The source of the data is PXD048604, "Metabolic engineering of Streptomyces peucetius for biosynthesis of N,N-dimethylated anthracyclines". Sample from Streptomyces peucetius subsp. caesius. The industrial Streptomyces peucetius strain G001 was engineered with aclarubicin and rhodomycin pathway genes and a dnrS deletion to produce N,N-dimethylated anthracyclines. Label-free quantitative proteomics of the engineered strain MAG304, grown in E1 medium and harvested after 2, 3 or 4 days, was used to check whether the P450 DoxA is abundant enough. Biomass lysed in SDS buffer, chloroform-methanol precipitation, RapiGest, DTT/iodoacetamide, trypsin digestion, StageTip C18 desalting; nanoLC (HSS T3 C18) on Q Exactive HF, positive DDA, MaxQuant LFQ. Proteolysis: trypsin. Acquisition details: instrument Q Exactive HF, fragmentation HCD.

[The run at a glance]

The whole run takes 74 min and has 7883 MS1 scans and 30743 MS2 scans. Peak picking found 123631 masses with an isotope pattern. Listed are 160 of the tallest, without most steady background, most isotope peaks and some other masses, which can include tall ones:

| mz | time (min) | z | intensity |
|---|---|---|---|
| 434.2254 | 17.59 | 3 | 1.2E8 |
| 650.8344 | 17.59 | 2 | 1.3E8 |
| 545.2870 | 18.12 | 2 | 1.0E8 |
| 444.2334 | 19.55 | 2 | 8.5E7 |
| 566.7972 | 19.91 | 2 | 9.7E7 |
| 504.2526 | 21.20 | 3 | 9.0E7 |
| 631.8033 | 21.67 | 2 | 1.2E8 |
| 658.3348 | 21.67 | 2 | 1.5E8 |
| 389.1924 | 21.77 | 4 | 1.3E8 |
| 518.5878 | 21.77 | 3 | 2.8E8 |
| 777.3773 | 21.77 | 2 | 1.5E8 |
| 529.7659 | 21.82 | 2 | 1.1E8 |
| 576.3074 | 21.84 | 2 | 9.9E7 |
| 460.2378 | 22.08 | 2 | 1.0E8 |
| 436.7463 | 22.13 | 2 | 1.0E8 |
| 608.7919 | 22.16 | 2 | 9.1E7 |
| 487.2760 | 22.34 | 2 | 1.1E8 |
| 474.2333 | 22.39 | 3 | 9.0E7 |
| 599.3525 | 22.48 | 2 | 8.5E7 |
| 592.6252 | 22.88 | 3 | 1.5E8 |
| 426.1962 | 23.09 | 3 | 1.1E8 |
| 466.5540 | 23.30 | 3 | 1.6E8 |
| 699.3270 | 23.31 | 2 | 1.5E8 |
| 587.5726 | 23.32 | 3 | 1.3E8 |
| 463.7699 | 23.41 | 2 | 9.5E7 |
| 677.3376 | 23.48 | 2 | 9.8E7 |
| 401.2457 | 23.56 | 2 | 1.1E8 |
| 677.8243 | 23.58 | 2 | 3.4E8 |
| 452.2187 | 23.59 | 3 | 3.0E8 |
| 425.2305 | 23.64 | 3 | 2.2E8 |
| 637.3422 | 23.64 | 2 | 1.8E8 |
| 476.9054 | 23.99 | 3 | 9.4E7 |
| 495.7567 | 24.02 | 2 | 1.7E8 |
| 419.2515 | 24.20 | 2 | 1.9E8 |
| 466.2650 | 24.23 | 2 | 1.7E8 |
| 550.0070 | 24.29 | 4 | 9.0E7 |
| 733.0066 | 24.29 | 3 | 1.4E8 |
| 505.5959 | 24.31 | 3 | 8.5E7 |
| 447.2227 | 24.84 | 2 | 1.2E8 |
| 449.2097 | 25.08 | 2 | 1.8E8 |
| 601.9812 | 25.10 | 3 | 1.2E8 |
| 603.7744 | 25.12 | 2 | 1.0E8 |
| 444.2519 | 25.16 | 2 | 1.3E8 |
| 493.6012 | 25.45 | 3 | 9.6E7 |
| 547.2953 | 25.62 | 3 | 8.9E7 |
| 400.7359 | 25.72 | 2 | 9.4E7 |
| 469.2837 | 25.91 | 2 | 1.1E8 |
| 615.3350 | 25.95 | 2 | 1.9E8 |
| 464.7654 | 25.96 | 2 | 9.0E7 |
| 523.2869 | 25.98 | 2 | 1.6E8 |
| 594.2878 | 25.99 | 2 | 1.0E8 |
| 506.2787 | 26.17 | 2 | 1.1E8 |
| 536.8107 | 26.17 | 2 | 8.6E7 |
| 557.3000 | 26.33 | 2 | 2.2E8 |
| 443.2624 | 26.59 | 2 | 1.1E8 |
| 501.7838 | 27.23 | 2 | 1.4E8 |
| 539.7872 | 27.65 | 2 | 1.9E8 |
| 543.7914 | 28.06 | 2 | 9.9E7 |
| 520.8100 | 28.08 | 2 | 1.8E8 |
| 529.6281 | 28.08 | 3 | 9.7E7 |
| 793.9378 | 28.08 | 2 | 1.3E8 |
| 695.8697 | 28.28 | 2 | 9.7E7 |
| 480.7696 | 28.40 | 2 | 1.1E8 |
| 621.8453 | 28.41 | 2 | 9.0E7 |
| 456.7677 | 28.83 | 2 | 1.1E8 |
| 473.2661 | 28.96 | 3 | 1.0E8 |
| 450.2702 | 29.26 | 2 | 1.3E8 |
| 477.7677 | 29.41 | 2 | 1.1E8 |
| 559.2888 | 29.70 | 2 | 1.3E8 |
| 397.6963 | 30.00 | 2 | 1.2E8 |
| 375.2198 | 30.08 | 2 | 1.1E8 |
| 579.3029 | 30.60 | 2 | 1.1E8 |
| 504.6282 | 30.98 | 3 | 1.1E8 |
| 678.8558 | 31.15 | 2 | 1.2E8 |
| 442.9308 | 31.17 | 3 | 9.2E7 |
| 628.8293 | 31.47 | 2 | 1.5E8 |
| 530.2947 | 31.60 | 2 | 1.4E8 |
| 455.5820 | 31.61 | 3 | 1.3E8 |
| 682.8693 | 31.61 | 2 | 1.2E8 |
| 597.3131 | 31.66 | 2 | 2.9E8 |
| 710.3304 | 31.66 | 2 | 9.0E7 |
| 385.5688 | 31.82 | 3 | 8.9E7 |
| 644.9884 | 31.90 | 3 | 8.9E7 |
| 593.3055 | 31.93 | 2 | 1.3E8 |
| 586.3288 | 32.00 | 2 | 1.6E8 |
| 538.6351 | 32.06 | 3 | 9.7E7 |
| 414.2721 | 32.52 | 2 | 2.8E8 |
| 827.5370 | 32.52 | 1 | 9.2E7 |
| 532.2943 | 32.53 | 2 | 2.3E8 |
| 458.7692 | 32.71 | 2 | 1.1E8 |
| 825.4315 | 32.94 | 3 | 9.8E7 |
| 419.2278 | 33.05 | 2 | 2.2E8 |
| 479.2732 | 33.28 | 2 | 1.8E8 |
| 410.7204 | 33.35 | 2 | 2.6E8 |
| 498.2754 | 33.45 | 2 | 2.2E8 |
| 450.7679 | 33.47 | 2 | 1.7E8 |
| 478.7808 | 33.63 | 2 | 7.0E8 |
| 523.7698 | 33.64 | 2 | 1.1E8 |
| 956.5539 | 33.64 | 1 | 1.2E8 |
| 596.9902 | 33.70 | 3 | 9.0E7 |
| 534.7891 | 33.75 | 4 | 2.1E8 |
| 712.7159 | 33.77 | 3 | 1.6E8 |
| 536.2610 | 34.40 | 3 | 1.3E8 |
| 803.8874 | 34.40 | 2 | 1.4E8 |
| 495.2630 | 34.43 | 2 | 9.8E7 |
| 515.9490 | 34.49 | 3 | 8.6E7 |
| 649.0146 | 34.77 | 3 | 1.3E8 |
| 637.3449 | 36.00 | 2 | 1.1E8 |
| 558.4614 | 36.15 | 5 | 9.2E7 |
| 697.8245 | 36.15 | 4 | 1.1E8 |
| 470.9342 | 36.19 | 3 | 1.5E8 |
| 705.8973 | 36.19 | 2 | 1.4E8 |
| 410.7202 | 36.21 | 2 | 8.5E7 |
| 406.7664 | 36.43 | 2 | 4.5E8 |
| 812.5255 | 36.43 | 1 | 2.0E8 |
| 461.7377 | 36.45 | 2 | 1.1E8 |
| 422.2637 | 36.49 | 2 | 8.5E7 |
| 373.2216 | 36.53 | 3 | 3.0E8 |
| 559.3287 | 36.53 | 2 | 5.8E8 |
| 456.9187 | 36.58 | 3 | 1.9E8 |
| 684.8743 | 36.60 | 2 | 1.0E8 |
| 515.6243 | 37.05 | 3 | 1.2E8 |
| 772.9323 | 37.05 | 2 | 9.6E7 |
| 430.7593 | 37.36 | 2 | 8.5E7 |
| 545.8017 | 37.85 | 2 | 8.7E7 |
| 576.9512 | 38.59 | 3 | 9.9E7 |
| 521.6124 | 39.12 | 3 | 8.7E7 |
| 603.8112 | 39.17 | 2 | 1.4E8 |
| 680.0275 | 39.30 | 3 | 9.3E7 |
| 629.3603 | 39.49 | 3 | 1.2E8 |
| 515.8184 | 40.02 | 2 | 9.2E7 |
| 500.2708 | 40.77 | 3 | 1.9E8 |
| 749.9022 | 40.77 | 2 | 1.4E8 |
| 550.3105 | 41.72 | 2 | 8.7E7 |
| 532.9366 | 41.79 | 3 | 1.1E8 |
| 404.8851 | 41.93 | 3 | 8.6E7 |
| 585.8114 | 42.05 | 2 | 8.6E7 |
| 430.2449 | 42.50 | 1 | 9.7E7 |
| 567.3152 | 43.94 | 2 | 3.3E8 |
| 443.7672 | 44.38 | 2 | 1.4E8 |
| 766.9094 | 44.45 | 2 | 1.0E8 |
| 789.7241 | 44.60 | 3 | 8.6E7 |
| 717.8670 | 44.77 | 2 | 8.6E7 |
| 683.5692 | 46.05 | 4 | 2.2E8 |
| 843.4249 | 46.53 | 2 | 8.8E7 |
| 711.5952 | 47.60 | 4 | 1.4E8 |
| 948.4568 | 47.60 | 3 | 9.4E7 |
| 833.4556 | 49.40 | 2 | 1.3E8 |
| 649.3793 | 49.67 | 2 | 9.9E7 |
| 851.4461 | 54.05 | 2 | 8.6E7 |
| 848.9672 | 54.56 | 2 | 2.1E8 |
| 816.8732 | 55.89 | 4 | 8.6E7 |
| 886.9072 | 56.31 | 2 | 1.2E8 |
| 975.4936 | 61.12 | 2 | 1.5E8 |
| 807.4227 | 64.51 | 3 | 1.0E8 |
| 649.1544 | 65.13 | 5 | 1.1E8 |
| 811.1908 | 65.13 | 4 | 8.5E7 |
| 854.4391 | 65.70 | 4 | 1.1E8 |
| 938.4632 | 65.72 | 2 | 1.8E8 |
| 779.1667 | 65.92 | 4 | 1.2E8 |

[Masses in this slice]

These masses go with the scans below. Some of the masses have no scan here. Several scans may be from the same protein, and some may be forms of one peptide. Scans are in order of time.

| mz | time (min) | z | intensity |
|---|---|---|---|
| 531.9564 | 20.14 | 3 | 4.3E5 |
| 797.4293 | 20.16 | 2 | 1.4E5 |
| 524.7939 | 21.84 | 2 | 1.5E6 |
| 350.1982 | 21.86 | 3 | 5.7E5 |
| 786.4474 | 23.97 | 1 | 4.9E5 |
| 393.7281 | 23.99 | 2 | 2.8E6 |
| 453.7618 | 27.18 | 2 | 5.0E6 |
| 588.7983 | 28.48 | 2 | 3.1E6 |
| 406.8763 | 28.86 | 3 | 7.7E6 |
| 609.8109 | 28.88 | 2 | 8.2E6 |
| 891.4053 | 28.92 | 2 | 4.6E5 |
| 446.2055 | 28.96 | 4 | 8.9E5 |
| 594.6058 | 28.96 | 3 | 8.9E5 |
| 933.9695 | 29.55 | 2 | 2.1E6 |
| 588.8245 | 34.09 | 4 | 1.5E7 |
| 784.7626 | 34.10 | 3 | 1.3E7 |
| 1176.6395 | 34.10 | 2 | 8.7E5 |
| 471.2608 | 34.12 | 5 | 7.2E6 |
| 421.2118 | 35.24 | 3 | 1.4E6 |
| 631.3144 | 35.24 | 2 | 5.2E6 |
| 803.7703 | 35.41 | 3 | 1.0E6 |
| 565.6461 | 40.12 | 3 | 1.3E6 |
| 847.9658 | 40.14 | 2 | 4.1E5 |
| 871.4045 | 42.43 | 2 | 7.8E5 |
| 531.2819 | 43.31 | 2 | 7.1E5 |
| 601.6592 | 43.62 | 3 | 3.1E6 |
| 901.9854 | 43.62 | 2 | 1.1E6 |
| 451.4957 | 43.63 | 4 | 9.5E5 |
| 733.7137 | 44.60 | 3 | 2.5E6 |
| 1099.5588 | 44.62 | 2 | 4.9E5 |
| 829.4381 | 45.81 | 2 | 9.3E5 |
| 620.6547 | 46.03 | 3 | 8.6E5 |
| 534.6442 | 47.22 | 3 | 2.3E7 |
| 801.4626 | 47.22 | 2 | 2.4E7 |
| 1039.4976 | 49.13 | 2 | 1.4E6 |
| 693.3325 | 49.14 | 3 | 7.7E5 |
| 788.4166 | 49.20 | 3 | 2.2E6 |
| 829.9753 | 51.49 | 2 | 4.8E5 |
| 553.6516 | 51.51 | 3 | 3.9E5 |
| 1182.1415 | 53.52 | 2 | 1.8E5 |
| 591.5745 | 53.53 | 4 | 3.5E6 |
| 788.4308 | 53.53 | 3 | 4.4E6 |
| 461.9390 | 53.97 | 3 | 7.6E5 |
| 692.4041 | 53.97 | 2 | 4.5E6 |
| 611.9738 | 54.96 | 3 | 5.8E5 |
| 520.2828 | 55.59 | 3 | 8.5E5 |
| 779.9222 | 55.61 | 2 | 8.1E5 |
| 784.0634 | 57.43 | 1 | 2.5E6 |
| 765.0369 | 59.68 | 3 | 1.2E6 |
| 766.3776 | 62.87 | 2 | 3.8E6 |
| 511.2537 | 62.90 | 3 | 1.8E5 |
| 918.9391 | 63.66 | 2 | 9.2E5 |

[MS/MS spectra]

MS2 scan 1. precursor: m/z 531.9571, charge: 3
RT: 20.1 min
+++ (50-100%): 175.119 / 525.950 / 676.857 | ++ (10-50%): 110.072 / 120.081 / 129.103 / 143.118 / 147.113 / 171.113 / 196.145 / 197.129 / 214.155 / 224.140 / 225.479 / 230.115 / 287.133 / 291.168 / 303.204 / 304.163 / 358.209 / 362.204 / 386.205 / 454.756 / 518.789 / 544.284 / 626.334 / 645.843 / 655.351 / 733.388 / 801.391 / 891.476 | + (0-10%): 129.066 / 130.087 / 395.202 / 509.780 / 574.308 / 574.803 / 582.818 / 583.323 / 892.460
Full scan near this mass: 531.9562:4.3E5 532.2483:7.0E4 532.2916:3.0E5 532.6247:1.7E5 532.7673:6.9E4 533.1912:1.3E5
Assigned peaks:
m/z 175.12: y1
m/z 655.35: y7
m/z 454.76: y9^2+
m/z 626.33: y12^2+
m/z 676.86: y13^2+
m/z 733.39: y14^2+
m/z 518.79: b9^2+
m/z 582.82: b11^2+
m/z 891.48: y9-NH3
m/z 574.31: y11-NH3^2+
m/z 224.14: b2-H2O
m/z 509.78: b9-H2O^2+
m/z 214.16: a2
m/z 525.95: precursor-H2O^3+
m/z 129.07: int AG
m/z 583.32: b11^2+ 13C
Interpretation: QLTSQQPRPAGPGTR
Confidence: very high

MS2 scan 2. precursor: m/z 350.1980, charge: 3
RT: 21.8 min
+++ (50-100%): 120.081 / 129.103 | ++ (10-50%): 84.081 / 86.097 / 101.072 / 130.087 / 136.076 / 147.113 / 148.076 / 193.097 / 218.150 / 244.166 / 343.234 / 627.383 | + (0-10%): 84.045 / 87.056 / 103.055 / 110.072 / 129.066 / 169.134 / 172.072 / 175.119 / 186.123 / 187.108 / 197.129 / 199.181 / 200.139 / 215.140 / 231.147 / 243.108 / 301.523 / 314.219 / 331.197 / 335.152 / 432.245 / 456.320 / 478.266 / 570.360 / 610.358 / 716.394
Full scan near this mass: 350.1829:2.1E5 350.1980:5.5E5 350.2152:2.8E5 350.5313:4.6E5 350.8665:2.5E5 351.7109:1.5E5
Assigned peaks:
m/z 147.11: y1
m/z 218.15: y2
m/z 432.25: y4
m/z 716.39: y7
m/z 129.10: y1-H2O
m/z 130.09: y1-NH3
m/z 200.14: y2-H2O
m/z 84.05: immonium Q-NH3
m/z 84.08: immonium K-NH3
m/z 101.07: immonium Q
m/z 120.08: immonium F
Interpretation: FGKGVQDVAK
Confidence: high

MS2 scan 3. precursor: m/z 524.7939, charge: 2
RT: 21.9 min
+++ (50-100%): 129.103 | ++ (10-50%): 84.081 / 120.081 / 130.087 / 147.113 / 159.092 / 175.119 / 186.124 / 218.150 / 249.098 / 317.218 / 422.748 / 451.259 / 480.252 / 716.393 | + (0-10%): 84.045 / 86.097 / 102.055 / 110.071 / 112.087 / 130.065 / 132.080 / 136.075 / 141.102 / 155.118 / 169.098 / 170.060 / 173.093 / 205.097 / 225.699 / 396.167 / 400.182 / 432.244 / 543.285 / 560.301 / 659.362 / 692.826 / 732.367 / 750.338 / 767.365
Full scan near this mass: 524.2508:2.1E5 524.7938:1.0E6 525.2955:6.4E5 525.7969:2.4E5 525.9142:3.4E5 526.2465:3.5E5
Same neutral mass as scan 2, at another charge and at about the same time. The peaks in common include that scan's y1, y2, y4 and y7.
Assigned peaks:
m/z 147.11: y1
m/z 218.15: y2
m/z 317.22: y3
m/z 432.24: y4
m/z 560.30: y5
m/z 659.36: y6
m/z 716.39: y7
m/z 422.75: y8^2+
m/z 451.26: y9^2+
m/z 205.10: b2
m/z 732.37: b7
m/z 129.10: y1-H2O
m/z 130.09: y1-NH3
m/z 543.29: y5-NH3
m/z 400.18: int GVQD
m/z 84.05: immonium Q-NH3
m/z 84.08: immonium K-NH3
m/z 120.08: immonium F
Interpretation: FGKGVQDVAK
Confidence: very high

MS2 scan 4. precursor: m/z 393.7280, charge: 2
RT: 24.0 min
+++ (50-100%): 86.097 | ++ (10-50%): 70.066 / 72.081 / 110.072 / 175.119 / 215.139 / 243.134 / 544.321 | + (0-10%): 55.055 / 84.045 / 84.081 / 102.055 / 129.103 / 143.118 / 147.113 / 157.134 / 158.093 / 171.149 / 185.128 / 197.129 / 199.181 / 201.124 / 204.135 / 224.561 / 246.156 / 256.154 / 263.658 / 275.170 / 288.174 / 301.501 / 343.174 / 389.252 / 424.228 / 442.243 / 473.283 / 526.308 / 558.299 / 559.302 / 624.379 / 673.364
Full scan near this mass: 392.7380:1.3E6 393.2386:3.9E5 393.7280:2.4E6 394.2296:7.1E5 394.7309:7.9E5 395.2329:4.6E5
Assigned peaks:
m/z 175.12: y1
m/z 246.16: y2
m/z 473.28: y4
m/z 544.32: y5
m/z 673.36: y6
m/z 243.13: b2
m/z 158.09: y1-NH3
m/z 215.14: a2
m/z 157.13: int LA-CO
m/z 185.13: int LA
m/z 84.05: immonium E-H2O
m/z 86.10: immonium L/I
m/z 102.06: immonium E
Interpretation: LEANLAR
Confidence: high
Runners-up: LEGAVAAR - very low
Different peptides fit this precursor.

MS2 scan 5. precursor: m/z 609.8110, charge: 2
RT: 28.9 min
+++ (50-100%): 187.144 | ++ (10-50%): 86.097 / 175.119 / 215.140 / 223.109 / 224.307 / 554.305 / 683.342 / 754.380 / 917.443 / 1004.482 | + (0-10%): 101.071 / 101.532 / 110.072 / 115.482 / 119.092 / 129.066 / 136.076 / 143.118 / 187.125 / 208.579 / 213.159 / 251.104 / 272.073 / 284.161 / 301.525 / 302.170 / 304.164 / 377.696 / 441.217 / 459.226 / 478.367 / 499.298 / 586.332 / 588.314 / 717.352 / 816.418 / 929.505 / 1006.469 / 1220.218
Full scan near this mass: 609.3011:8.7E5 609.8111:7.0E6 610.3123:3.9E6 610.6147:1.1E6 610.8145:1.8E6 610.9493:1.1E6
Assigned peaks:
m/z 175.12: y1
m/z 304.16: y2
m/z 441.22: y3
m/z 554.31: y4
m/z 683.34: y5
m/z 754.38: y6
m/z 377.70: y6^2+
m/z 917.44: y7
m/z 459.23: y7^2+
m/z 1004.48: y8
m/z 215.14: b2
m/z 302.17: b3
m/z 284.16: b3-H2O
m/z 187.14: a2
m/z 223.11: int SY-CO
m/z 251.10: int SY
m/z 86.10: immonium L/I
m/z 110.07: immonium H
m/z 136.08: immonium Y
Interpretation: TLSYAELHER
Confidence: very high

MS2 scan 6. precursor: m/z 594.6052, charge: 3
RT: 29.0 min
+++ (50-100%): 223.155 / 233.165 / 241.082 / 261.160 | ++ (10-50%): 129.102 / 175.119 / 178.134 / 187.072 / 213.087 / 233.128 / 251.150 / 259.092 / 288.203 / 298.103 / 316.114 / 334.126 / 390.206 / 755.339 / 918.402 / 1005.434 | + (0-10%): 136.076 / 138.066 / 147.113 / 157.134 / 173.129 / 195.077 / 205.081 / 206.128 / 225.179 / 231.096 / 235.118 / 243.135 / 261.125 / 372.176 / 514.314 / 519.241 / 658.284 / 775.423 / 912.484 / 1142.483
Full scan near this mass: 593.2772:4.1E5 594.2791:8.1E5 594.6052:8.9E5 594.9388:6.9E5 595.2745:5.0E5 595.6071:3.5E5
Assigned peaks:
m/z 175.12: y1
m/z 658.28: y4
m/z 755.34: y5
m/z 918.40: y6
m/z 1005.43: y7
m/z 1142.48: y8
m/z 251.15: b2
m/z 223.16: a2
m/z 136.08: immonium Y
Interpretation: HIPYEHSYPHC[Carbamidomethyl]WR
Confidence: very high

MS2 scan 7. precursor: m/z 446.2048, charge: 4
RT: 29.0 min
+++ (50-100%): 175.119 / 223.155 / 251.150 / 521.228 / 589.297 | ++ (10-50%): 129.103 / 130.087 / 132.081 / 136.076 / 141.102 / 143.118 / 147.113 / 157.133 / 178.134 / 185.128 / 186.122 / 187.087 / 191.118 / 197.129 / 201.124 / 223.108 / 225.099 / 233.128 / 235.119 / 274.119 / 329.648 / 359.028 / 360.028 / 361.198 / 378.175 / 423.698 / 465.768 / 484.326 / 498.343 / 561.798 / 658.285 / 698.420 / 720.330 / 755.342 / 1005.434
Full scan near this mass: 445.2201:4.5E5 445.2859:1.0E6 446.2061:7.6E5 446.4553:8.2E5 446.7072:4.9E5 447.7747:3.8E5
The same neutral mass as scan 6, at another charge and at about the same time. The peaks in common include that scan's b2, y1, y4, y5 and y7.
Assigned peaks:
m/z 175.12: y1
m/z 361.20: y2
m/z 521.23: y3
m/z 658.29: y4
m/z 329.65: y4^2+
m/z 755.34: y5
m/z 378.18: y5^2+
m/z 1005.43: y7
m/z 251.15: b2
m/z 423.70: b7-H2O^2+
m/z 223.16: a2
m/z 225.10: int HS
m/z 235.12: int PH
m/z 136.08: immonium Y
Interpretation: HIPYEHSYPHC[Carbamidomethyl]WR
Confidence: very high

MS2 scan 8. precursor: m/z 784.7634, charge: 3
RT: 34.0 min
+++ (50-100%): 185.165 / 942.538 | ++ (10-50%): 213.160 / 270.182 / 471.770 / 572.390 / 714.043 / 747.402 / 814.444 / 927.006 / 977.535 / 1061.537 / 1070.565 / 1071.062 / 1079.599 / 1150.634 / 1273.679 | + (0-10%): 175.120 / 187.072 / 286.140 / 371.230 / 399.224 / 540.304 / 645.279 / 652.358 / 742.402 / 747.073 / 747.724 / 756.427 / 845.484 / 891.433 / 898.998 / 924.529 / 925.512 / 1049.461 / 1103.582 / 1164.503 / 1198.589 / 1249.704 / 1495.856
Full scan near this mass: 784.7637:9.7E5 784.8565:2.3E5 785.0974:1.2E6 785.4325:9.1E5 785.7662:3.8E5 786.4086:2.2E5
Assigned peaks:
m/z 572.39: y5
m/z 845.48: y8
m/z 942.54: y9
m/z 471.77: y9^2+
m/z 1079.60: y10
m/z 540.30: y10^2+
m/z 1150.63: y11
m/z 1249.70: y12
m/z 1495.86: y14
m/z 927.01: y18^2+
m/z 977.54: y19^2+
m/z 1070.57: y21^2+
m/z 714.04: y21^3+
m/z 213.16: b2
m/z 270.18: b3
m/z 399.22: b4
m/z 742.40: b8
m/z 1103.58: b11
m/z 1273.68: b13
m/z 924.53: y9-H2O
m/z 925.51: y9-NH3
m/z 185.17: a2
m/z 371.23: a4
m/z 187.07: int GE
m/z 286.14: int VGE
m/z 1071.06: y21^2+ 13C
Interpretation: IVGETGGKDFVVAHPSADRGVLK
Confidence: very high

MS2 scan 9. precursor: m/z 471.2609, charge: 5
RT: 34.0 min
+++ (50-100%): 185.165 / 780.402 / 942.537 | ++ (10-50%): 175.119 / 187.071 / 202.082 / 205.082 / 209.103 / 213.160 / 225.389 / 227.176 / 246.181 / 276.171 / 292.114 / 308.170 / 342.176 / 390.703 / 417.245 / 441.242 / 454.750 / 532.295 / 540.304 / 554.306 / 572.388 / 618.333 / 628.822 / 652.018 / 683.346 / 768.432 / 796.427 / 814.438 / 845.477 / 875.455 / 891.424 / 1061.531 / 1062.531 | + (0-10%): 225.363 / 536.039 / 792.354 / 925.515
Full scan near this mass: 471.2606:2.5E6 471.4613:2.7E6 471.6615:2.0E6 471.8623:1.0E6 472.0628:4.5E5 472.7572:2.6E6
Same neutral mass as scan 8, at another charge and at about the same time. Recurring here: scan 8's b2, y5, y8, y9 and y10^2+.
Assigned peaks:
m/z 572.39: y5
m/z 845.48: y8
m/z 942.54: y9
m/z 540.30: y10^2+
m/z 417.25: y12^3+
m/z 618.33: y18^3+
m/z 652.02: y19^3+
m/z 213.16: b2
m/z 925.52: y9-NH3
m/z 628.82: b13-NH3^2+
m/z 185.17: a2
m/z 308.17: int VAH
Interpretation: IVGETGGKDFVVAHPSADRGVLK
Confidence: high

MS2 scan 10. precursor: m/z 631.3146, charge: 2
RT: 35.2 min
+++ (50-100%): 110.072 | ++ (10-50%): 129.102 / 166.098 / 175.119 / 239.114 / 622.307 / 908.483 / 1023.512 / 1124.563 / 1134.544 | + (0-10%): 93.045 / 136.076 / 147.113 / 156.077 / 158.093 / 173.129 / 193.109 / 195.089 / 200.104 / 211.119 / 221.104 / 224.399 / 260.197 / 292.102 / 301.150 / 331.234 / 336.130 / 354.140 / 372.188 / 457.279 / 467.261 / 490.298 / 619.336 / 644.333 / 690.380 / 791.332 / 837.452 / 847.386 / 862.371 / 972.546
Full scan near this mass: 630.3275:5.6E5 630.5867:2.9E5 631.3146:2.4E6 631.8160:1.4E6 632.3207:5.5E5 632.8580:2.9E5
Assigned peaks:
m/z 175.12: y1
m/z 490.30: y4
m/z 619.34: y5
m/z 690.38: y6
m/z 837.45: y7
m/z 908.48: y8
m/z 1023.51: y9
m/z 1124.56: y10
m/z 239.11: b2
m/z 354.14: b3
m/z 158.09: y1-NH3
m/z 221.10: b2-H2O
m/z 336.13: b3-H2O
m/z 211.12: a2
m/z 622.31: precursor-H2O^2+
m/z 110.07: immonium H
Interpretation: HTDAFAELTTR
Confidence: very high

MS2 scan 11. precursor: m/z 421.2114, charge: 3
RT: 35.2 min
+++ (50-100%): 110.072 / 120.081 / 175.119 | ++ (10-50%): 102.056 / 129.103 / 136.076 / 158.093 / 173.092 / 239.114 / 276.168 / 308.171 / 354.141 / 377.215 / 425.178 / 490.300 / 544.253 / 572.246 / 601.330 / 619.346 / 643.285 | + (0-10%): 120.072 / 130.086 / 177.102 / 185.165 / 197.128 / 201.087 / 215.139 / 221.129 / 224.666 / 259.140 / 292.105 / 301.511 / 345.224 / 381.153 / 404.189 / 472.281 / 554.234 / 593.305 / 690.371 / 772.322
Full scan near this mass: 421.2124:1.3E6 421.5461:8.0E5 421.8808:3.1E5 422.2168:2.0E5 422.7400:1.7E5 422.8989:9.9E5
The same neutral mass as scan 10, in a different charge state and at about the same time. Shared peaks include that scan's b2, b3, y1, y4, y5 and y6.
Assigned peaks:
m/z 175.12: y1
m/z 276.17: y2
m/z 377.22: y3
m/z 490.30: y4
m/z 619.35: y5
m/z 690.37: y6
m/z 239.11: b2
m/z 354.14: b3
m/z 425.18: b4
m/z 572.25: b5
m/z 643.29: b6
m/z 772.32: b7
m/z 544.25: b10^2+
m/z 158.09: y1-NH3
m/z 259.14: y2-NH3
m/z 601.33: y5-H2O
m/z 554.23: b5-H2O
m/z 173.09: int AE-CO
m/z 197.13: int LT-H2O
m/z 201.09: int AE
m/z 215.14: int LT
m/z 102.06: immonium E
m/z 110.07: immonium H
m/z 120.08: immonium F
Interpretation: HTDAFAELTTR
Confidence: very high

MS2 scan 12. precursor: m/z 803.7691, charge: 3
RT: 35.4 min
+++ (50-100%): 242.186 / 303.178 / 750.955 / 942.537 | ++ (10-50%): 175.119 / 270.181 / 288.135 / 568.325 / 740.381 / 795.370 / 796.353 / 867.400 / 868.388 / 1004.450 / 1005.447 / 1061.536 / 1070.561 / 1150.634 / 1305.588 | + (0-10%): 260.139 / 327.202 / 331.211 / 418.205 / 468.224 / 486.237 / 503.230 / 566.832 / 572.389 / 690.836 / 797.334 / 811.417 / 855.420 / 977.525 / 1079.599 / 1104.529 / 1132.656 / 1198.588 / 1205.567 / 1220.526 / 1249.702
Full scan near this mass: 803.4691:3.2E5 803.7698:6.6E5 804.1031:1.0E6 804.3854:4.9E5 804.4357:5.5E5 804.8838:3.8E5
Assigned peaks:
m/z 572.39: y5
m/z 942.54: y9
m/z 1079.60: y10
m/z 1150.63: y11
m/z 1249.70: y12
m/z 977.53: y19^2+
m/z 1070.56: y21^2+
m/z 270.18: b2
m/z 327.20: b3
m/z 1061.54: b10
m/z 242.19: a2
Interpretation: [Carbamidomethyl]-IVGETGGKDFVVAHPSADRGVLK
Confidence: very low

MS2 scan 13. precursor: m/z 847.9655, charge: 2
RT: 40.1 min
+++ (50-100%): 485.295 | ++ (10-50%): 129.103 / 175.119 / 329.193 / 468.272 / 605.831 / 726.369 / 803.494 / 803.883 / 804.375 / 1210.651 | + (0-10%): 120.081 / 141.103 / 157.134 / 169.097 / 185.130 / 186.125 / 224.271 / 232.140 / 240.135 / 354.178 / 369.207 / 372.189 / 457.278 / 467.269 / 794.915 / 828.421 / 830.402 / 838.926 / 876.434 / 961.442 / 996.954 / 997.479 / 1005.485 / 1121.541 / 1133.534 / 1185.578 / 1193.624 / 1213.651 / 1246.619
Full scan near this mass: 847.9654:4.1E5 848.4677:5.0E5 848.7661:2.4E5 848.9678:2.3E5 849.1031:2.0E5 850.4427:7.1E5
Assigned peaks:
m/z 175.12: y1
m/z 232.14: y2
m/z 485.30: y4
m/z 605.83: y11^2+
m/z 372.19: b5
m/z 468.27: y4-NH3
m/z 1193.62: y11-NH3
m/z 354.18: b5-H2O
m/z 186.13: a3
m/z 157.13: int LA-CO
m/z 185.13: int LA
Interpretation: AAATGLPVLATEDPRGR
Confidence: high

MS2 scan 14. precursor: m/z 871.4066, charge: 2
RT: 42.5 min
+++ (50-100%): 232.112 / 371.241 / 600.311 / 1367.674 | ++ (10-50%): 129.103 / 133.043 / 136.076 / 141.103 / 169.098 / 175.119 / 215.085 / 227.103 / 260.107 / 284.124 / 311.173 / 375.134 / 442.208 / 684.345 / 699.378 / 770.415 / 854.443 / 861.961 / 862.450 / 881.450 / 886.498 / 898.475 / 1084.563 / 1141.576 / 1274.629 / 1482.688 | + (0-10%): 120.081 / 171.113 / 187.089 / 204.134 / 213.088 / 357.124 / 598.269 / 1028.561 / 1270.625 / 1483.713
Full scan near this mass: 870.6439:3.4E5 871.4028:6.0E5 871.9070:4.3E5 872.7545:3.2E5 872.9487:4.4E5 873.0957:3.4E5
Assigned peaks:
m/z 175.12: y1
m/z 371.24: y3
m/z 600.31: y6
m/z 699.38: y7
m/z 770.42: y8
m/z 898.48: y9
m/z 1084.56: y10
m/z 1141.58: y11
m/z 1270.63: y12
m/z 1367.67: y13
m/z 684.35: y13^2+
m/z 1482.69: y14
m/z 260.11: b2
m/z 375.13: b3
m/z 881.45: y9-NH3
m/z 357.12: b3-H2O
m/z 133.04: a1
m/z 232.11: a2
m/z 171.11: int AV
m/z 213.09: int DP
m/z 227.10: int PE
m/z 284.12: int PEG
Interpretation: C[Carbamidomethyl]VDPEGWQAVGGDPVR
Confidence: very high

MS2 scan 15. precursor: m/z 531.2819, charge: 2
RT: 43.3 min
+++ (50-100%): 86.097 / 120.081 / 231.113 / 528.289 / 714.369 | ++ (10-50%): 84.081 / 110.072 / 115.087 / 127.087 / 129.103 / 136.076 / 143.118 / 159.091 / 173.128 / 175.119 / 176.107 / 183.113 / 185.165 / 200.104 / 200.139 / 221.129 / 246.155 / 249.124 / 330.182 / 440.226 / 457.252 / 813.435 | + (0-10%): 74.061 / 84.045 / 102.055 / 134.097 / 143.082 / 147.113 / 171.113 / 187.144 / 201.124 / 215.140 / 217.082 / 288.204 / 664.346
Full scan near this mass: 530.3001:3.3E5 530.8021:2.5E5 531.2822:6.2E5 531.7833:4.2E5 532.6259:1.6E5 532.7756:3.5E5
Assigned peaks:
m/z 175.12: y1
m/z 246.16: y2
m/z 457.25: y4
m/z 528.29: y5
m/z 714.37: y6
m/z 813.44: y7
m/z 249.12: b2
m/z 440.23: y4-NH3
m/z 231.11: b2-H2O
m/z 330.18: b3-H2O
m/z 221.13: a2
m/z 173.13: int TV-CO
m/z 183.11: int TV-H2O
m/z 201.12: int TV
m/z 74.06: immonium T
m/z 120.08: immonium F
m/z 159.09: immonium W
Interpretation: FTVWAPNAR
Confidence: very high

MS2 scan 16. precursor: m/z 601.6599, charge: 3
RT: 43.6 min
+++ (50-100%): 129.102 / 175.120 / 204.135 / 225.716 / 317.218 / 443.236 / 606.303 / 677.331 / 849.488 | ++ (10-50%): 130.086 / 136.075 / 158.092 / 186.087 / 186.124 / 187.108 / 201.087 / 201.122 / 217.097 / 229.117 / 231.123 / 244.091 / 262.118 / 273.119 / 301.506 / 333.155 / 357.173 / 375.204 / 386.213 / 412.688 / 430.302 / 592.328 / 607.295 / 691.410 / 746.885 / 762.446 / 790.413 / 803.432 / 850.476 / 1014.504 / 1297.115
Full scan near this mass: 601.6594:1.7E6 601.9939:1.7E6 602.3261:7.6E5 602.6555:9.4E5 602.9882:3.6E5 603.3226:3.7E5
Assigned peaks:
m/z 204.14: y2
m/z 317.22: y3
m/z 430.30: y4
m/z 691.41: y6
m/z 762.45: y7
m/z 849.49: y8
m/z 262.12: b2
m/z 357.17: b6^2+
m/z 129.10: y1-H2O
m/z 130.09: y1-NH3
m/z 186.12: y2-H2O
m/z 187.11: y2-NH3
m/z 412.69: b7-NH3^2+
m/z 273.12: int SAN
m/z 333.16: int ANF
m/z 375.20: int NFL
Interpretation: FNKHADQLSANFLLGK
Confidence: very high

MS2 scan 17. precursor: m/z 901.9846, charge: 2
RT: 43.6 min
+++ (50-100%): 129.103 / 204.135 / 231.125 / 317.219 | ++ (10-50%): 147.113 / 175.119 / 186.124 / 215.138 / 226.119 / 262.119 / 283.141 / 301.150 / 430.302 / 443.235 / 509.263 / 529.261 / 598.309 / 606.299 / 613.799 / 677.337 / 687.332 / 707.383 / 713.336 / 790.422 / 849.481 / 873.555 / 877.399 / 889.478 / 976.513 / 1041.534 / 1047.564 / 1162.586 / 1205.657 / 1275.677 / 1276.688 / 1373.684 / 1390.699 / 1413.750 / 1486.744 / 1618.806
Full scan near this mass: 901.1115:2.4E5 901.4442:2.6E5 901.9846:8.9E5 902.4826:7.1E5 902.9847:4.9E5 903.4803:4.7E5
Same neutral mass as scan 16, in a different charge state and at about the same time. The peaks in common include scan 16's b2, y2, y3, y4 and y8.
Assigned peaks:
m/z 147.11: y1
m/z 204.14: y2
m/z 317.22: y3
m/z 430.30: y4
m/z 849.48: y8
m/z 1205.66: y11
m/z 1276.69: y12
m/z 1413.75: y13
m/z 707.38: y13^2+
m/z 262.12: b2
m/z 598.31: b5
m/z 713.34: b6
m/z 613.80: b11^2+
m/z 687.33: b12^2+
m/z 1486.74: b13
m/z 129.10: y1-H2O
m/z 186.12: y2-H2O
m/z 509.26: b4-H2O
Interpretation: FNKHADQLSANFLLGK
Confidence: very high

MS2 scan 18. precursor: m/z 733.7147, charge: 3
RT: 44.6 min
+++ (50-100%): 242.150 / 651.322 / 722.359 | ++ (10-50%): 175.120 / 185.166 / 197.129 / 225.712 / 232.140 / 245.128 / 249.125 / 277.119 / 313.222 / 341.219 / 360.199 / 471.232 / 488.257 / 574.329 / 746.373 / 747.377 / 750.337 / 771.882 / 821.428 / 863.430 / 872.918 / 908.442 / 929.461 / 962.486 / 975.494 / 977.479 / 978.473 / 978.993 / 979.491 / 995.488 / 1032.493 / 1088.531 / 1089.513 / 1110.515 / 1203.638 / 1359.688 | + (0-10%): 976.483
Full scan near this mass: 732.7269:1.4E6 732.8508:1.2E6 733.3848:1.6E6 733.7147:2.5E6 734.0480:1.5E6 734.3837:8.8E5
Assigned peaks:
m/z 175.12: y1
m/z 232.14: y2
m/z 360.20: y4
m/z 488.26: y5
m/z 651.32: y6
m/z 722.36: y7
m/z 821.43: y8
m/z 995.49: y10
m/z 1110.52: y11
m/z 771.88: y14^2+
m/z 872.92: y16^2+
m/z 929.46: y17^2+
m/z 978.99: y18^2+
m/z 242.15: b3
m/z 341.22: b4
m/z 1203.64: b11
m/z 471.23: y5-NH3
m/z 977.48: y10-H2O
m/z 978.47: y10-NH3
m/z 1359.69: b13-H2O
m/z 975.49: b19-NH3^2+
m/z 313.22: a4
m/z 979.49: y18^2+ 13C
Interpretation: GAIVISDRYIDSSVAYQGAGR isolated at M+1
Confidence: very high

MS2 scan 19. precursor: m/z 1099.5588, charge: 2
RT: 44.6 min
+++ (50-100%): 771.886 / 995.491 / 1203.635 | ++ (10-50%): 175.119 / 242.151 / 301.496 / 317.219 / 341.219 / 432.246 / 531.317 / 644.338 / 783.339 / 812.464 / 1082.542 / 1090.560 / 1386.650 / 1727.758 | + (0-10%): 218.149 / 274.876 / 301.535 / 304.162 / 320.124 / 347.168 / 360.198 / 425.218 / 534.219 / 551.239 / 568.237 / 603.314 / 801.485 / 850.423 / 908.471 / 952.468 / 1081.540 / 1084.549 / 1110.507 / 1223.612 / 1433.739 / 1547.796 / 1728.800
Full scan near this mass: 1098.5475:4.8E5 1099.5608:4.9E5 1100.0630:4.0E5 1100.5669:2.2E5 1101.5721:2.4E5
Assigned peaks:
m/z 175.12: y1
m/z 360.20: y4
m/z 908.47: y9
m/z 995.49: y10
m/z 1110.51: y11
m/z 1223.61: y12
m/z 1386.65: y13
m/z 771.89: y14^2+
m/z 242.15: b3
m/z 341.22: b4
m/z 812.46: b8
m/z 1203.64: b11
m/z 1547.80: b15
m/z 1090.56: precursor-H2O^2+
Interpretation: GAIVISDRYIDSSVAYQGAGR
Confidence: high

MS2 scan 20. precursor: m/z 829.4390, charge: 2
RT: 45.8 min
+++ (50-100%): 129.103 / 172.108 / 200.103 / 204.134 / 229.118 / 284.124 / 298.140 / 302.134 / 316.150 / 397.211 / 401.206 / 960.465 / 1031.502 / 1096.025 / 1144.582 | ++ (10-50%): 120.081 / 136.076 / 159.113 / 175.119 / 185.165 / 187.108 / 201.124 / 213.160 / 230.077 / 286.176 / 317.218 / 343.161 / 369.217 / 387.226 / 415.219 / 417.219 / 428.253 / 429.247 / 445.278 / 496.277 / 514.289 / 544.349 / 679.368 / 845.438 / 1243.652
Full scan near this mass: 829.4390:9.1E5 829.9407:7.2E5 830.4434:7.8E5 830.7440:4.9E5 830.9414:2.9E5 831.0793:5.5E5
Assigned peaks: -
Interpretation: unknown

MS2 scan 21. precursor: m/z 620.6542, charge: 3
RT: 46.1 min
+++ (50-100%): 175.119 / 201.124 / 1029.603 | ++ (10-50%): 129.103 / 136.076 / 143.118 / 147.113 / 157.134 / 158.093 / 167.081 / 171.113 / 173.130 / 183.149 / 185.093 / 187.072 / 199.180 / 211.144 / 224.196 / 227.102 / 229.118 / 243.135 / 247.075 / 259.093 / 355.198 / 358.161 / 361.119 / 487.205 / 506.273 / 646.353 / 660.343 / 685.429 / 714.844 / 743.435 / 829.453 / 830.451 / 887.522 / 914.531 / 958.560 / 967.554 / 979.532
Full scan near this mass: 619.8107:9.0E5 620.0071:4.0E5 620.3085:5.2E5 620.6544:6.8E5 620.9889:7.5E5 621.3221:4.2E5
Assigned peaks: -
Interpretation: no confident match

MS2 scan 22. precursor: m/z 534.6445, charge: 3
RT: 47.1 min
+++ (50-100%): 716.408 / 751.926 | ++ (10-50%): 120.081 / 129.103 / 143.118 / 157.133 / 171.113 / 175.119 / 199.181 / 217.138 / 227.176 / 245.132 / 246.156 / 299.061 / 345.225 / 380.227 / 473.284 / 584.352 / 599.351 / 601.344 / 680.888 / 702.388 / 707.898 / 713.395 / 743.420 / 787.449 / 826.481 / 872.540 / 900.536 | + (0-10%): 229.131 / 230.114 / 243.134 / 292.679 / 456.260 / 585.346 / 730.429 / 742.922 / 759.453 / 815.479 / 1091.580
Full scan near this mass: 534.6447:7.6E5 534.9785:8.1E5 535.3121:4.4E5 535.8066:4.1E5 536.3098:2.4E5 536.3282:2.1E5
Assigned peaks:
m/z 175.12: y1
m/z 246.16: y2
m/z 345.23: y3
m/z 473.28: y4
m/z 601.34: y5
m/z 702.39: y6
m/z 815.48: y7
m/z 1091.58: y9
m/z 680.89: y11^2+
m/z 716.41: y12^2+
m/z 751.93: y13^2+
m/z 171.11: b2
m/z 787.45: b7
m/z 900.54: b8
m/z 229.13: y2-NH3
m/z 456.26: y4-NH3
m/z 707.90: y12-NH3^2+
m/z 742.92: y13-H2O^2+
m/z 743.42: y13-NH3^2+
m/z 143.12: a2
m/z 759.45: a7
m/z 872.54: a8
m/z 230.11: int TQ
m/z 120.08: immonium F
Interpretation: VAALREFLTQQVAR
Confidence: very high

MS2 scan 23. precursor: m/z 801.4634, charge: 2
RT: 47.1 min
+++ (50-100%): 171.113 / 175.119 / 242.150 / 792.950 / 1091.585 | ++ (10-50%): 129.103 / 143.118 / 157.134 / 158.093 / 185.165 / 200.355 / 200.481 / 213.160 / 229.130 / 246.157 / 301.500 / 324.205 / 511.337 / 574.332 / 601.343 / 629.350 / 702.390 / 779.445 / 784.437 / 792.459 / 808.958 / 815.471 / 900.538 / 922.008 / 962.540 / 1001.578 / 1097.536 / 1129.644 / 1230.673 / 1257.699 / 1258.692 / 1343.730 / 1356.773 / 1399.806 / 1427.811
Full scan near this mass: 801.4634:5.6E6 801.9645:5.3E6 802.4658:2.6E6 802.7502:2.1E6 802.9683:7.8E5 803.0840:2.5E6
Same neutral mass as scan 22, in a different charge state and at about the same time. The peaks in common include scan 22's b2, b8, y1, y2, y5, y6, y7 and y9.
Assigned peaks:
m/z 175.12: y1
m/z 246.16: y2
m/z 601.34: y5
m/z 702.39: y6
m/z 815.47: y7
m/z 962.54: y8
m/z 1091.59: y9
m/z 171.11: b2
m/z 242.15: b3
m/z 511.34: b5
m/z 900.54: b8
m/z 1001.58: b9
m/z 1129.64: b10
m/z 1257.70: b11
m/z 629.35: b11^2+
m/z 1356.77: b12
m/z 1427.81: b13
m/z 158.09: y1-NH3
m/z 229.13: y2-NH3
m/z 1230.67: y10-NH3
m/z 1343.73: y11-NH3
m/z 143.12: a2
m/z 1399.81: a13
m/z 792.46: precursor-H2O^2+
m/z 792.95: precursor-NH3^2+
m/z 1258.69: b11 13C
Interpretation: VAALREFLTQQVAR
Confidence: very high

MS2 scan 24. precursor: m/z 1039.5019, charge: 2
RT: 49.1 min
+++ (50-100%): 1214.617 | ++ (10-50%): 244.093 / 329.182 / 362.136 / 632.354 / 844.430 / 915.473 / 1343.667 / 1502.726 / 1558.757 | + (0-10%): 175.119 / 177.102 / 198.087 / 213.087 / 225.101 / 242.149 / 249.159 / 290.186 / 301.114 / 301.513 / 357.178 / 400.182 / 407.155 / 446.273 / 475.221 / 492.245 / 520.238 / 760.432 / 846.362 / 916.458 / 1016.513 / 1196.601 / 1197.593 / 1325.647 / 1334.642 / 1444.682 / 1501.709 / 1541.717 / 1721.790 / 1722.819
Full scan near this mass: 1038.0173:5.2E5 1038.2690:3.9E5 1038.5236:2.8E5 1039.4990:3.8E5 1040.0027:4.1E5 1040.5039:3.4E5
Assigned peaks:
m/z 175.12: y1
m/z 446.27: y4
m/z 632.35: y5
m/z 844.43: y7
m/z 915.47: y8
m/z 1016.51: y9
m/z 1214.62: y11
m/z 1343.67: y12
m/z 1444.68: y13
m/z 1501.71: y14
m/z 1558.76: y15
m/z 1721.79: y16
m/z 244.09: b3
m/z 357.18: b4
m/z 520.24: b5
m/z 1196.60: y11-H2O
m/z 1197.59: y11-NH3
m/z 1325.65: y12-H2O
m/z 1541.72: y15-NH3
m/z 846.36: b9-H2O
m/z 329.18: a4
m/z 492.25: a5
m/z 213.09: int PD
Interpretation: AGDLYGGTEPTTAPDWSLAR
Confidence: very high

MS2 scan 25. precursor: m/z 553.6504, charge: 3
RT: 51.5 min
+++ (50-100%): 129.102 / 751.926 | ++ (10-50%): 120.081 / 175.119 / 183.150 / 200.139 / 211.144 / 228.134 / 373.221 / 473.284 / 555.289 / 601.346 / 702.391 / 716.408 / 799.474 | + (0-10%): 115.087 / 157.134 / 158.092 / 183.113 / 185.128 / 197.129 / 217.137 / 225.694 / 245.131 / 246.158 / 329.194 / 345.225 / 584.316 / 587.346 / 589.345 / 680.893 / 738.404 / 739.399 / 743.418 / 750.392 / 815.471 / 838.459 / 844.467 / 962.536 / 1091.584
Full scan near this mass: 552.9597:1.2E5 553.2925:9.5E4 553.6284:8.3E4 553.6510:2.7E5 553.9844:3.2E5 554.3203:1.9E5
Relative to scan 23, this peptide measures about 57.02 Da heavier. Shared peaks include scan 23's y1, y2, y5, y6, y7, y8 and y9. Moved by the same mass: that scan's b2 to 228.13.
Assigned peaks:
m/z 175.12: y1
m/z 246.16: y2
m/z 345.23: y3
m/z 473.28: y4
m/z 601.35: y5
m/z 702.39: y6
m/z 815.47: y7
m/z 962.54: y8
m/z 1091.58: y9
m/z 680.89: y11^2+
m/z 716.41: y12^2+
m/z 751.93: y13^2+
m/z 228.13: b2
m/z 844.47: b7
m/z 158.09: y1-NH3
m/z 584.32: y5-NH3
m/z 743.42: y13-NH3^2+
m/z 129.10: a1
m/z 200.14: a2
m/z 157.13: int AL-CO
m/z 185.13: int AL
m/z 120.08: immonium F
Interpretation: [Carbamidomethyl]-VAALREFLTQQVAR
Confidence: high

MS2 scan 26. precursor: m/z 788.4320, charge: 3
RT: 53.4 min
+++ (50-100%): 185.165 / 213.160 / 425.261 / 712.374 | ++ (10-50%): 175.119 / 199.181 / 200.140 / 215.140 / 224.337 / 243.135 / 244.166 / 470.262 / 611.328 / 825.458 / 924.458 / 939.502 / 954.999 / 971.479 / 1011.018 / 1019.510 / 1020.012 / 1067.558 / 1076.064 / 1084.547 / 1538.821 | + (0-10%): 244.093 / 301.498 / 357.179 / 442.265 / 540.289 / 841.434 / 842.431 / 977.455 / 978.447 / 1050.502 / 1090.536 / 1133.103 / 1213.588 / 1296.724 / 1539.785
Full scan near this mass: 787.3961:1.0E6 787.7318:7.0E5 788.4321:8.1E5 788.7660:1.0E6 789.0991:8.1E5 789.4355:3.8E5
Assigned peaks:
m/z 175.12: y1
m/z 425.26: y3
m/z 540.29: y4
m/z 611.33: y5
m/z 712.37: y6
m/z 825.46: y7
m/z 939.50: y8
m/z 1067.56: y10
m/z 841.43: y15^2+
m/z 955.00: y17^2+
m/z 1019.51: y18^2+
m/z 1076.06: y19^2+
m/z 213.16: b2
m/z 1296.72: b11
m/z 1538.82: b14
m/z 185.17: a2
m/z 215.14: int IT
m/z 243.14: int LE
m/z 244.09: int EN
m/z 357.18: int LEN
m/z 470.26: int LLEN
m/z 1020.01: y18^2+ 13C
Interpretation: VLLENLLRTEDGANITADHIR
Confidence: very high

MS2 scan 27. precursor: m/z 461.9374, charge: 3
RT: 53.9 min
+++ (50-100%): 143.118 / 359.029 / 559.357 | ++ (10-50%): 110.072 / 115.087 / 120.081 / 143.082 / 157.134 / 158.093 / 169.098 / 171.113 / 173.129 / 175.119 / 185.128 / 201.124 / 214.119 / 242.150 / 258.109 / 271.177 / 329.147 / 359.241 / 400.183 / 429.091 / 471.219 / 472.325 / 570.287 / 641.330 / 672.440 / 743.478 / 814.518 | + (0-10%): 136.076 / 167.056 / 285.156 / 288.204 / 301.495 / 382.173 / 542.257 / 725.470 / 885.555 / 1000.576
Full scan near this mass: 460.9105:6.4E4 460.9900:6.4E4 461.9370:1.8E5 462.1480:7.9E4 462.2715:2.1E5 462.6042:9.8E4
Assigned peaks:
m/z 175.12: y1
m/z 288.20: y2
m/z 359.24: y3
m/z 472.33: y4
m/z 559.36: y5
m/z 672.44: y6
m/z 743.48: y7
m/z 814.52: y8
m/z 885.56: y9
m/z 1000.58: y10
m/z 171.11: b2
m/z 242.15: b3
m/z 570.29: b7
m/z 641.33: b8
m/z 158.09: y1-NH3
m/z 271.18: y2-NH3
m/z 725.47: y7-H2O
m/z 143.12: a2
m/z 115.09: int AA-CO
m/z 143.08: int AA
m/z 157.13: int AL-CO
m/z 173.13: int LS-CO
m/z 185.13: int AL
m/z 201.12: int LS
m/z 214.12: int AAA
m/z 258.11: int AAD
m/z 329.15: int AAAD
Interpretation: AVAAADAAALSLALR
Confidence: very high

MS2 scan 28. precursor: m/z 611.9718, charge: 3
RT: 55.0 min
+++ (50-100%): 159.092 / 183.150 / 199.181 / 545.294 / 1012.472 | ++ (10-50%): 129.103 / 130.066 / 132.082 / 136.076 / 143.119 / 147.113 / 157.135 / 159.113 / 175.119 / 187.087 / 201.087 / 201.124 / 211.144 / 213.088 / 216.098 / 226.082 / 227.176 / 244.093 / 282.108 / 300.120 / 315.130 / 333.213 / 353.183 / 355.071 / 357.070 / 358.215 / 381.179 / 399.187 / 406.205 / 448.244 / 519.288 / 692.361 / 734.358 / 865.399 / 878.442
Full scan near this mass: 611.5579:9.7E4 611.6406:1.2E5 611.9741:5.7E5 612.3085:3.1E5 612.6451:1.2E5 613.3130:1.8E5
Assigned peaks:
m/z 147.11: y1
m/z 333.21: y3
m/z 448.24: y4
m/z 545.29: y5
m/z 692.36: y6
m/z 878.44: y7
m/z 227.18: b2
m/z 129.10: y1-H2O
m/z 199.18: a2
m/z 282.11: int PDS-H2O
m/z 300.12: int PDS
m/z 315.13: int AEN
m/z 399.19: int PDSV
m/z 159.09: immonium W
Interpretation: LLAENEATNWFPDSVK
Confidence: high

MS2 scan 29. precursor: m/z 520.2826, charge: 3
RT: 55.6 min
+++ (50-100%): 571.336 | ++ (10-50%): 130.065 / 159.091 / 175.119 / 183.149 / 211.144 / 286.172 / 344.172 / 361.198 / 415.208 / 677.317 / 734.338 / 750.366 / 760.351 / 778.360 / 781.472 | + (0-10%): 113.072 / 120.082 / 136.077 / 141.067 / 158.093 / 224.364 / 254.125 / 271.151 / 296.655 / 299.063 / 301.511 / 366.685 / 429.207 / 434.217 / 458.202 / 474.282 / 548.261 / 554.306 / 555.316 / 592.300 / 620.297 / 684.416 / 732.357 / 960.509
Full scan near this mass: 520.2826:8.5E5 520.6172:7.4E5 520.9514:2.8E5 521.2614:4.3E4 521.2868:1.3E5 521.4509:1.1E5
Assigned peaks:
m/z 175.12: y1
m/z 361.20: y2
m/z 474.28: y3
m/z 571.34: y4
m/z 286.17: y4^2+
m/z 684.42: y5
m/z 781.47: y6
m/z 271.15: b2
m/z 136.08: b2^2+
m/z 434.22: b3
m/z 620.30: b4
m/z 677.32: b5
m/z 778.36: b6
m/z 158.09: y1-NH3
m/z 344.17: y2-NH3
m/z 554.31: y4-NH3
m/z 254.13: b2-NH3
m/z 760.35: b6-H2O
m/z 429.21: b7-H2O^2+
m/z 592.30: a4
m/z 750.37: a6
m/z 183.15: int PL-CO
m/z 211.14: int PL
m/z 159.09: immonium W
Interpretation: NRYWGTPLPIWR
Confidence: very high

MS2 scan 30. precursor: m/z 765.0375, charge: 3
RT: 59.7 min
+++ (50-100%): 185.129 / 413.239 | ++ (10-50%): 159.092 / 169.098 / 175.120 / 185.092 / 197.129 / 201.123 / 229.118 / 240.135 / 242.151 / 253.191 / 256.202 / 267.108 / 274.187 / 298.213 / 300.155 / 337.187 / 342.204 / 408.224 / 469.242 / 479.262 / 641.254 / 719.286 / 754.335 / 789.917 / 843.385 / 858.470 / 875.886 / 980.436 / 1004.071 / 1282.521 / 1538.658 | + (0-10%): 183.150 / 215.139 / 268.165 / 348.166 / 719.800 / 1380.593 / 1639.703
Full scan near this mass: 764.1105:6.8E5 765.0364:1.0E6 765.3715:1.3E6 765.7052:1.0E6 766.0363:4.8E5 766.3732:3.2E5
Assigned peaks:
m/z 469.24: y4
m/z 843.39: y7
m/z 980.44: y8
m/z 1380.59: y12
m/z 1538.66: y14
m/z 1639.70: y15
m/z 185.13: b2
m/z 298.21: b3
m/z 413.24: b4
m/z 875.89: y16-NH3^2+
m/z 342.20: int LLD
m/z 159.09: immonium W
Interpretation: ALLDIQTGTGEDVHGWMHELA
Confidence: high

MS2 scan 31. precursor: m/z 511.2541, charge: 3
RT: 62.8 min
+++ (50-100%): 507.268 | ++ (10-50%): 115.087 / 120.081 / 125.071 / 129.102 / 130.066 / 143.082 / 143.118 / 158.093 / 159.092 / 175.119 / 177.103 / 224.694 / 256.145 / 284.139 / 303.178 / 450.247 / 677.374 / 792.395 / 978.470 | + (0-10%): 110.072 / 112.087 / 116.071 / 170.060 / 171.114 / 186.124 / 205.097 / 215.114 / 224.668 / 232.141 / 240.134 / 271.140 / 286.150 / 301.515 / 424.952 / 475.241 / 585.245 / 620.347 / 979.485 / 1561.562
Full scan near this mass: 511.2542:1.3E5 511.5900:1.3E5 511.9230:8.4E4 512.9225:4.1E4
Assigned peaks:
m/z 175.12: y1
m/z 232.14: y2
m/z 303.18: y3
m/z 450.25: y4
m/z 507.27: y5
m/z 620.35: y6
m/z 677.37: y7
m/z 792.40: y8
m/z 143.08: b2
m/z 271.14: b3
m/z 158.09: y1-NH3
m/z 215.11: y2-NH3
m/z 286.15: y3-NH3
m/z 125.07: b2-H2O
m/z 115.09: a2
m/z 143.12: int GL-CO
m/z 171.11: int GL
m/z 177.10: int GF-CO
m/z 205.10: int GF
m/z 256.15: int PW-CO
m/z 284.14: int PW
m/z 585.25: int PWWD
m/z 112.09: immonium R-NH3
m/z 120.08: immonium F
m/z 159.09: immonium W
Interpretation: AAQPWWDGLGFAGR
Confidence: very high

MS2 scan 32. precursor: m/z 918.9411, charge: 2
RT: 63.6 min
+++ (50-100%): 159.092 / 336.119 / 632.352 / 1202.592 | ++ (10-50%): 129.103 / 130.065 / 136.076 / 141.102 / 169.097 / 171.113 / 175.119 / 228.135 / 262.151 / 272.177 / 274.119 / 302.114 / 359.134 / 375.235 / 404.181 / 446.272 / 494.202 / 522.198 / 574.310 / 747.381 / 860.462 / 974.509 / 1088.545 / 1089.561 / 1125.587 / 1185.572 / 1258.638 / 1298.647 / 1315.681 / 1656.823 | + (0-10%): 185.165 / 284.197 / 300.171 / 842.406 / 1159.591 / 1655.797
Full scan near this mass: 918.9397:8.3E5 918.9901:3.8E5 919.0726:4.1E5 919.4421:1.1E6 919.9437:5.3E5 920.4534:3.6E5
Assigned peaks:
m/z 175.12: y1
m/z 262.15: y2
m/z 375.24: y3
m/z 446.27: y4
m/z 632.35: y5
m/z 747.38: y6
m/z 860.46: y7
m/z 974.51: y8
m/z 1088.55: y9
m/z 1202.59: y10
m/z 1315.68: y11
m/z 336.12: b3
m/z 522.20: b4
m/z 1185.57: y10-NH3
m/z 1298.65: y11-NH3
m/z 1655.80: y14-H2O
m/z 494.20: a4
m/z 228.14: int LN
m/z 272.18: int WL-CO
m/z 274.12: int DW-CO
m/z 300.17: int WL
m/z 302.11: int DW
m/z 359.13: int GDW
m/z 136.08: immonium Y
m/z 159.09: immonium W
Interpretation: YGDWLNNNIDWALSR
Confidence: very high

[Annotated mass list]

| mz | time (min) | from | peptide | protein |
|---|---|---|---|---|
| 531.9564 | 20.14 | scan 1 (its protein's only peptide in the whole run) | QLTSQQPRPAGPGTR | PLP-dependent aminotransferase family protein (A0ABY6I215) (rests on one peptide) |
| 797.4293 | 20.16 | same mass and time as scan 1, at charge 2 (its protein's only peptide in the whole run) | QLTSQQPRPAGPGTR | PLP-dependent aminotransferase family protein (A0ABY6I215) (rests on one peptide) |
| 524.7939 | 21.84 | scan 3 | FGKGVQDVAK | ileS |
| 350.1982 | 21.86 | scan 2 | FGKGVQDVAK | ileS |
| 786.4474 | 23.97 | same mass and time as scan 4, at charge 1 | LEANLAR | - |
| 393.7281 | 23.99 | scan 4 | LEANLAR | - |
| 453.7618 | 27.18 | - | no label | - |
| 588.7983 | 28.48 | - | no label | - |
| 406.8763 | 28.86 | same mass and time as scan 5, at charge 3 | TLSYAELHER | - |
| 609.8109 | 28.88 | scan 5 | TLSYAELHER | - |
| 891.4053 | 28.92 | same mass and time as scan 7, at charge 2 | HIPYEHSYPHC[Carbamidomethyl]WR | ileS |
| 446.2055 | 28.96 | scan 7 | HIPYEHSYPHC[Carbamidomethyl]WR | ileS |
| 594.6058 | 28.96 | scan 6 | HIPYEHSYPHC[Carbamidomethyl]WR | ileS |
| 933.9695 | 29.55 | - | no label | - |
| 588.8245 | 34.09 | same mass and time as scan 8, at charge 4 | IVGETGGKDFVVAHPSADRGVLK | - |
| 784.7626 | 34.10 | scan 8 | IVGETGGKDFVVAHPSADRGVLK | - |
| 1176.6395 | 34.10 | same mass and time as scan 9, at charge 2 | IVGETGGKDFVVAHPSADRGVLK | - |
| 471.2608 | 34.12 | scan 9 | IVGETGGKDFVVAHPSADRGVLK | - |
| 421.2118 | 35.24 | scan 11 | HTDAFAELTTR | ileS |
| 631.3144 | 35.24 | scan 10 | HTDAFAELTTR | ileS |
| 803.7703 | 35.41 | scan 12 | [Carbamidomethyl]-IVGETGGKDFVVAHPSADRGVLK (only a guess) | - |
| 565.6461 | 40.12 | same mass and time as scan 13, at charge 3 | AAATGLPVLATEDPRGR | - |
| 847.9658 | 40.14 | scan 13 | AAATGLPVLATEDPRGR | - |
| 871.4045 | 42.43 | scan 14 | C[Carbamidomethyl]VDPEGWQAVGGDPVR | - |
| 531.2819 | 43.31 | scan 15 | FTVWAPNAR | glgB |
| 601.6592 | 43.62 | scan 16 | FNKHADQLSANFLLGK | - |
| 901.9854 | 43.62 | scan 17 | FNKHADQLSANFLLGK | - |
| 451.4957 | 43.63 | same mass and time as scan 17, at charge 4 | FNKHADQLSANFLLGK | - |
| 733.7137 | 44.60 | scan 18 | GAIVISDRYIDSSVAYQGAGR isolated at M+1 | - |
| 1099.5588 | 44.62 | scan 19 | GAIVISDRYIDSSVAYQGAGR | - |
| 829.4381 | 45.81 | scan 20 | no label | - |
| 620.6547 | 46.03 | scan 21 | no label | - |
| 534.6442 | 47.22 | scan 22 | VAALREFLTQQVAR | - |
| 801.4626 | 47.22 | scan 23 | VAALREFLTQQVAR | - |
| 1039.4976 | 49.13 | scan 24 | AGDLYGGTEPTTAPDWSLAR | - |
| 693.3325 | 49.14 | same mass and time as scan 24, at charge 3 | AGDLYGGTEPTTAPDWSLAR | - |
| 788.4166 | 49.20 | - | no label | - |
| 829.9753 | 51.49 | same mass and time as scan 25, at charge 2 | [Carbamidomethyl]-VAALREFLTQQVAR | - |
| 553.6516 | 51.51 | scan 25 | [Carbamidomethyl]-VAALREFLTQQVAR | - |
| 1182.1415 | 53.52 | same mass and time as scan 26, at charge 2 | VLLENLLRTEDGANITADHIR | - |
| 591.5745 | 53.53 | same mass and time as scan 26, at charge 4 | VLLENLLRTEDGANITADHIR | - |
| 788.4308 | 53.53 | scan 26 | VLLENLLRTEDGANITADHIR | - |
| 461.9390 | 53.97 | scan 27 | AVAAADAAALSLALR | ileS |
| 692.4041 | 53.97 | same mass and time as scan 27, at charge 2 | AVAAADAAALSLALR | ileS |
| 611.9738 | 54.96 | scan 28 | LLAENEATNWFPDSVK | ileS |
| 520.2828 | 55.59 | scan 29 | NRYWGTPLPIWR | ileS |
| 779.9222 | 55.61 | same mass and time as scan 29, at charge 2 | NRYWGTPLPIWR | ileS |
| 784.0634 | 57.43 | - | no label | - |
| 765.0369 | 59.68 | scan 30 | ALLDIQTGTGEDVHGWMHELA | - |
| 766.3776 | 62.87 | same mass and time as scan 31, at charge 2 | AAQPWWDGLGFAGR | - |
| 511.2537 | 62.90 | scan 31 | AAQPWWDGLGFAGR | - |
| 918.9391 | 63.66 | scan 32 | YGDWLNNNIDWALSR | ileS |

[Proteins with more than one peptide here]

- Scans 2, 3, 6, 7, 10, 11, 27, 28, 29 and 32: 7 peptides of Isoleucine--tRNA ligase (ileS, A0ABY6I3Z1). These scans cover residues 131-141, 387-399, 423-438, 442-468 and 885-909 of its 1045 residues.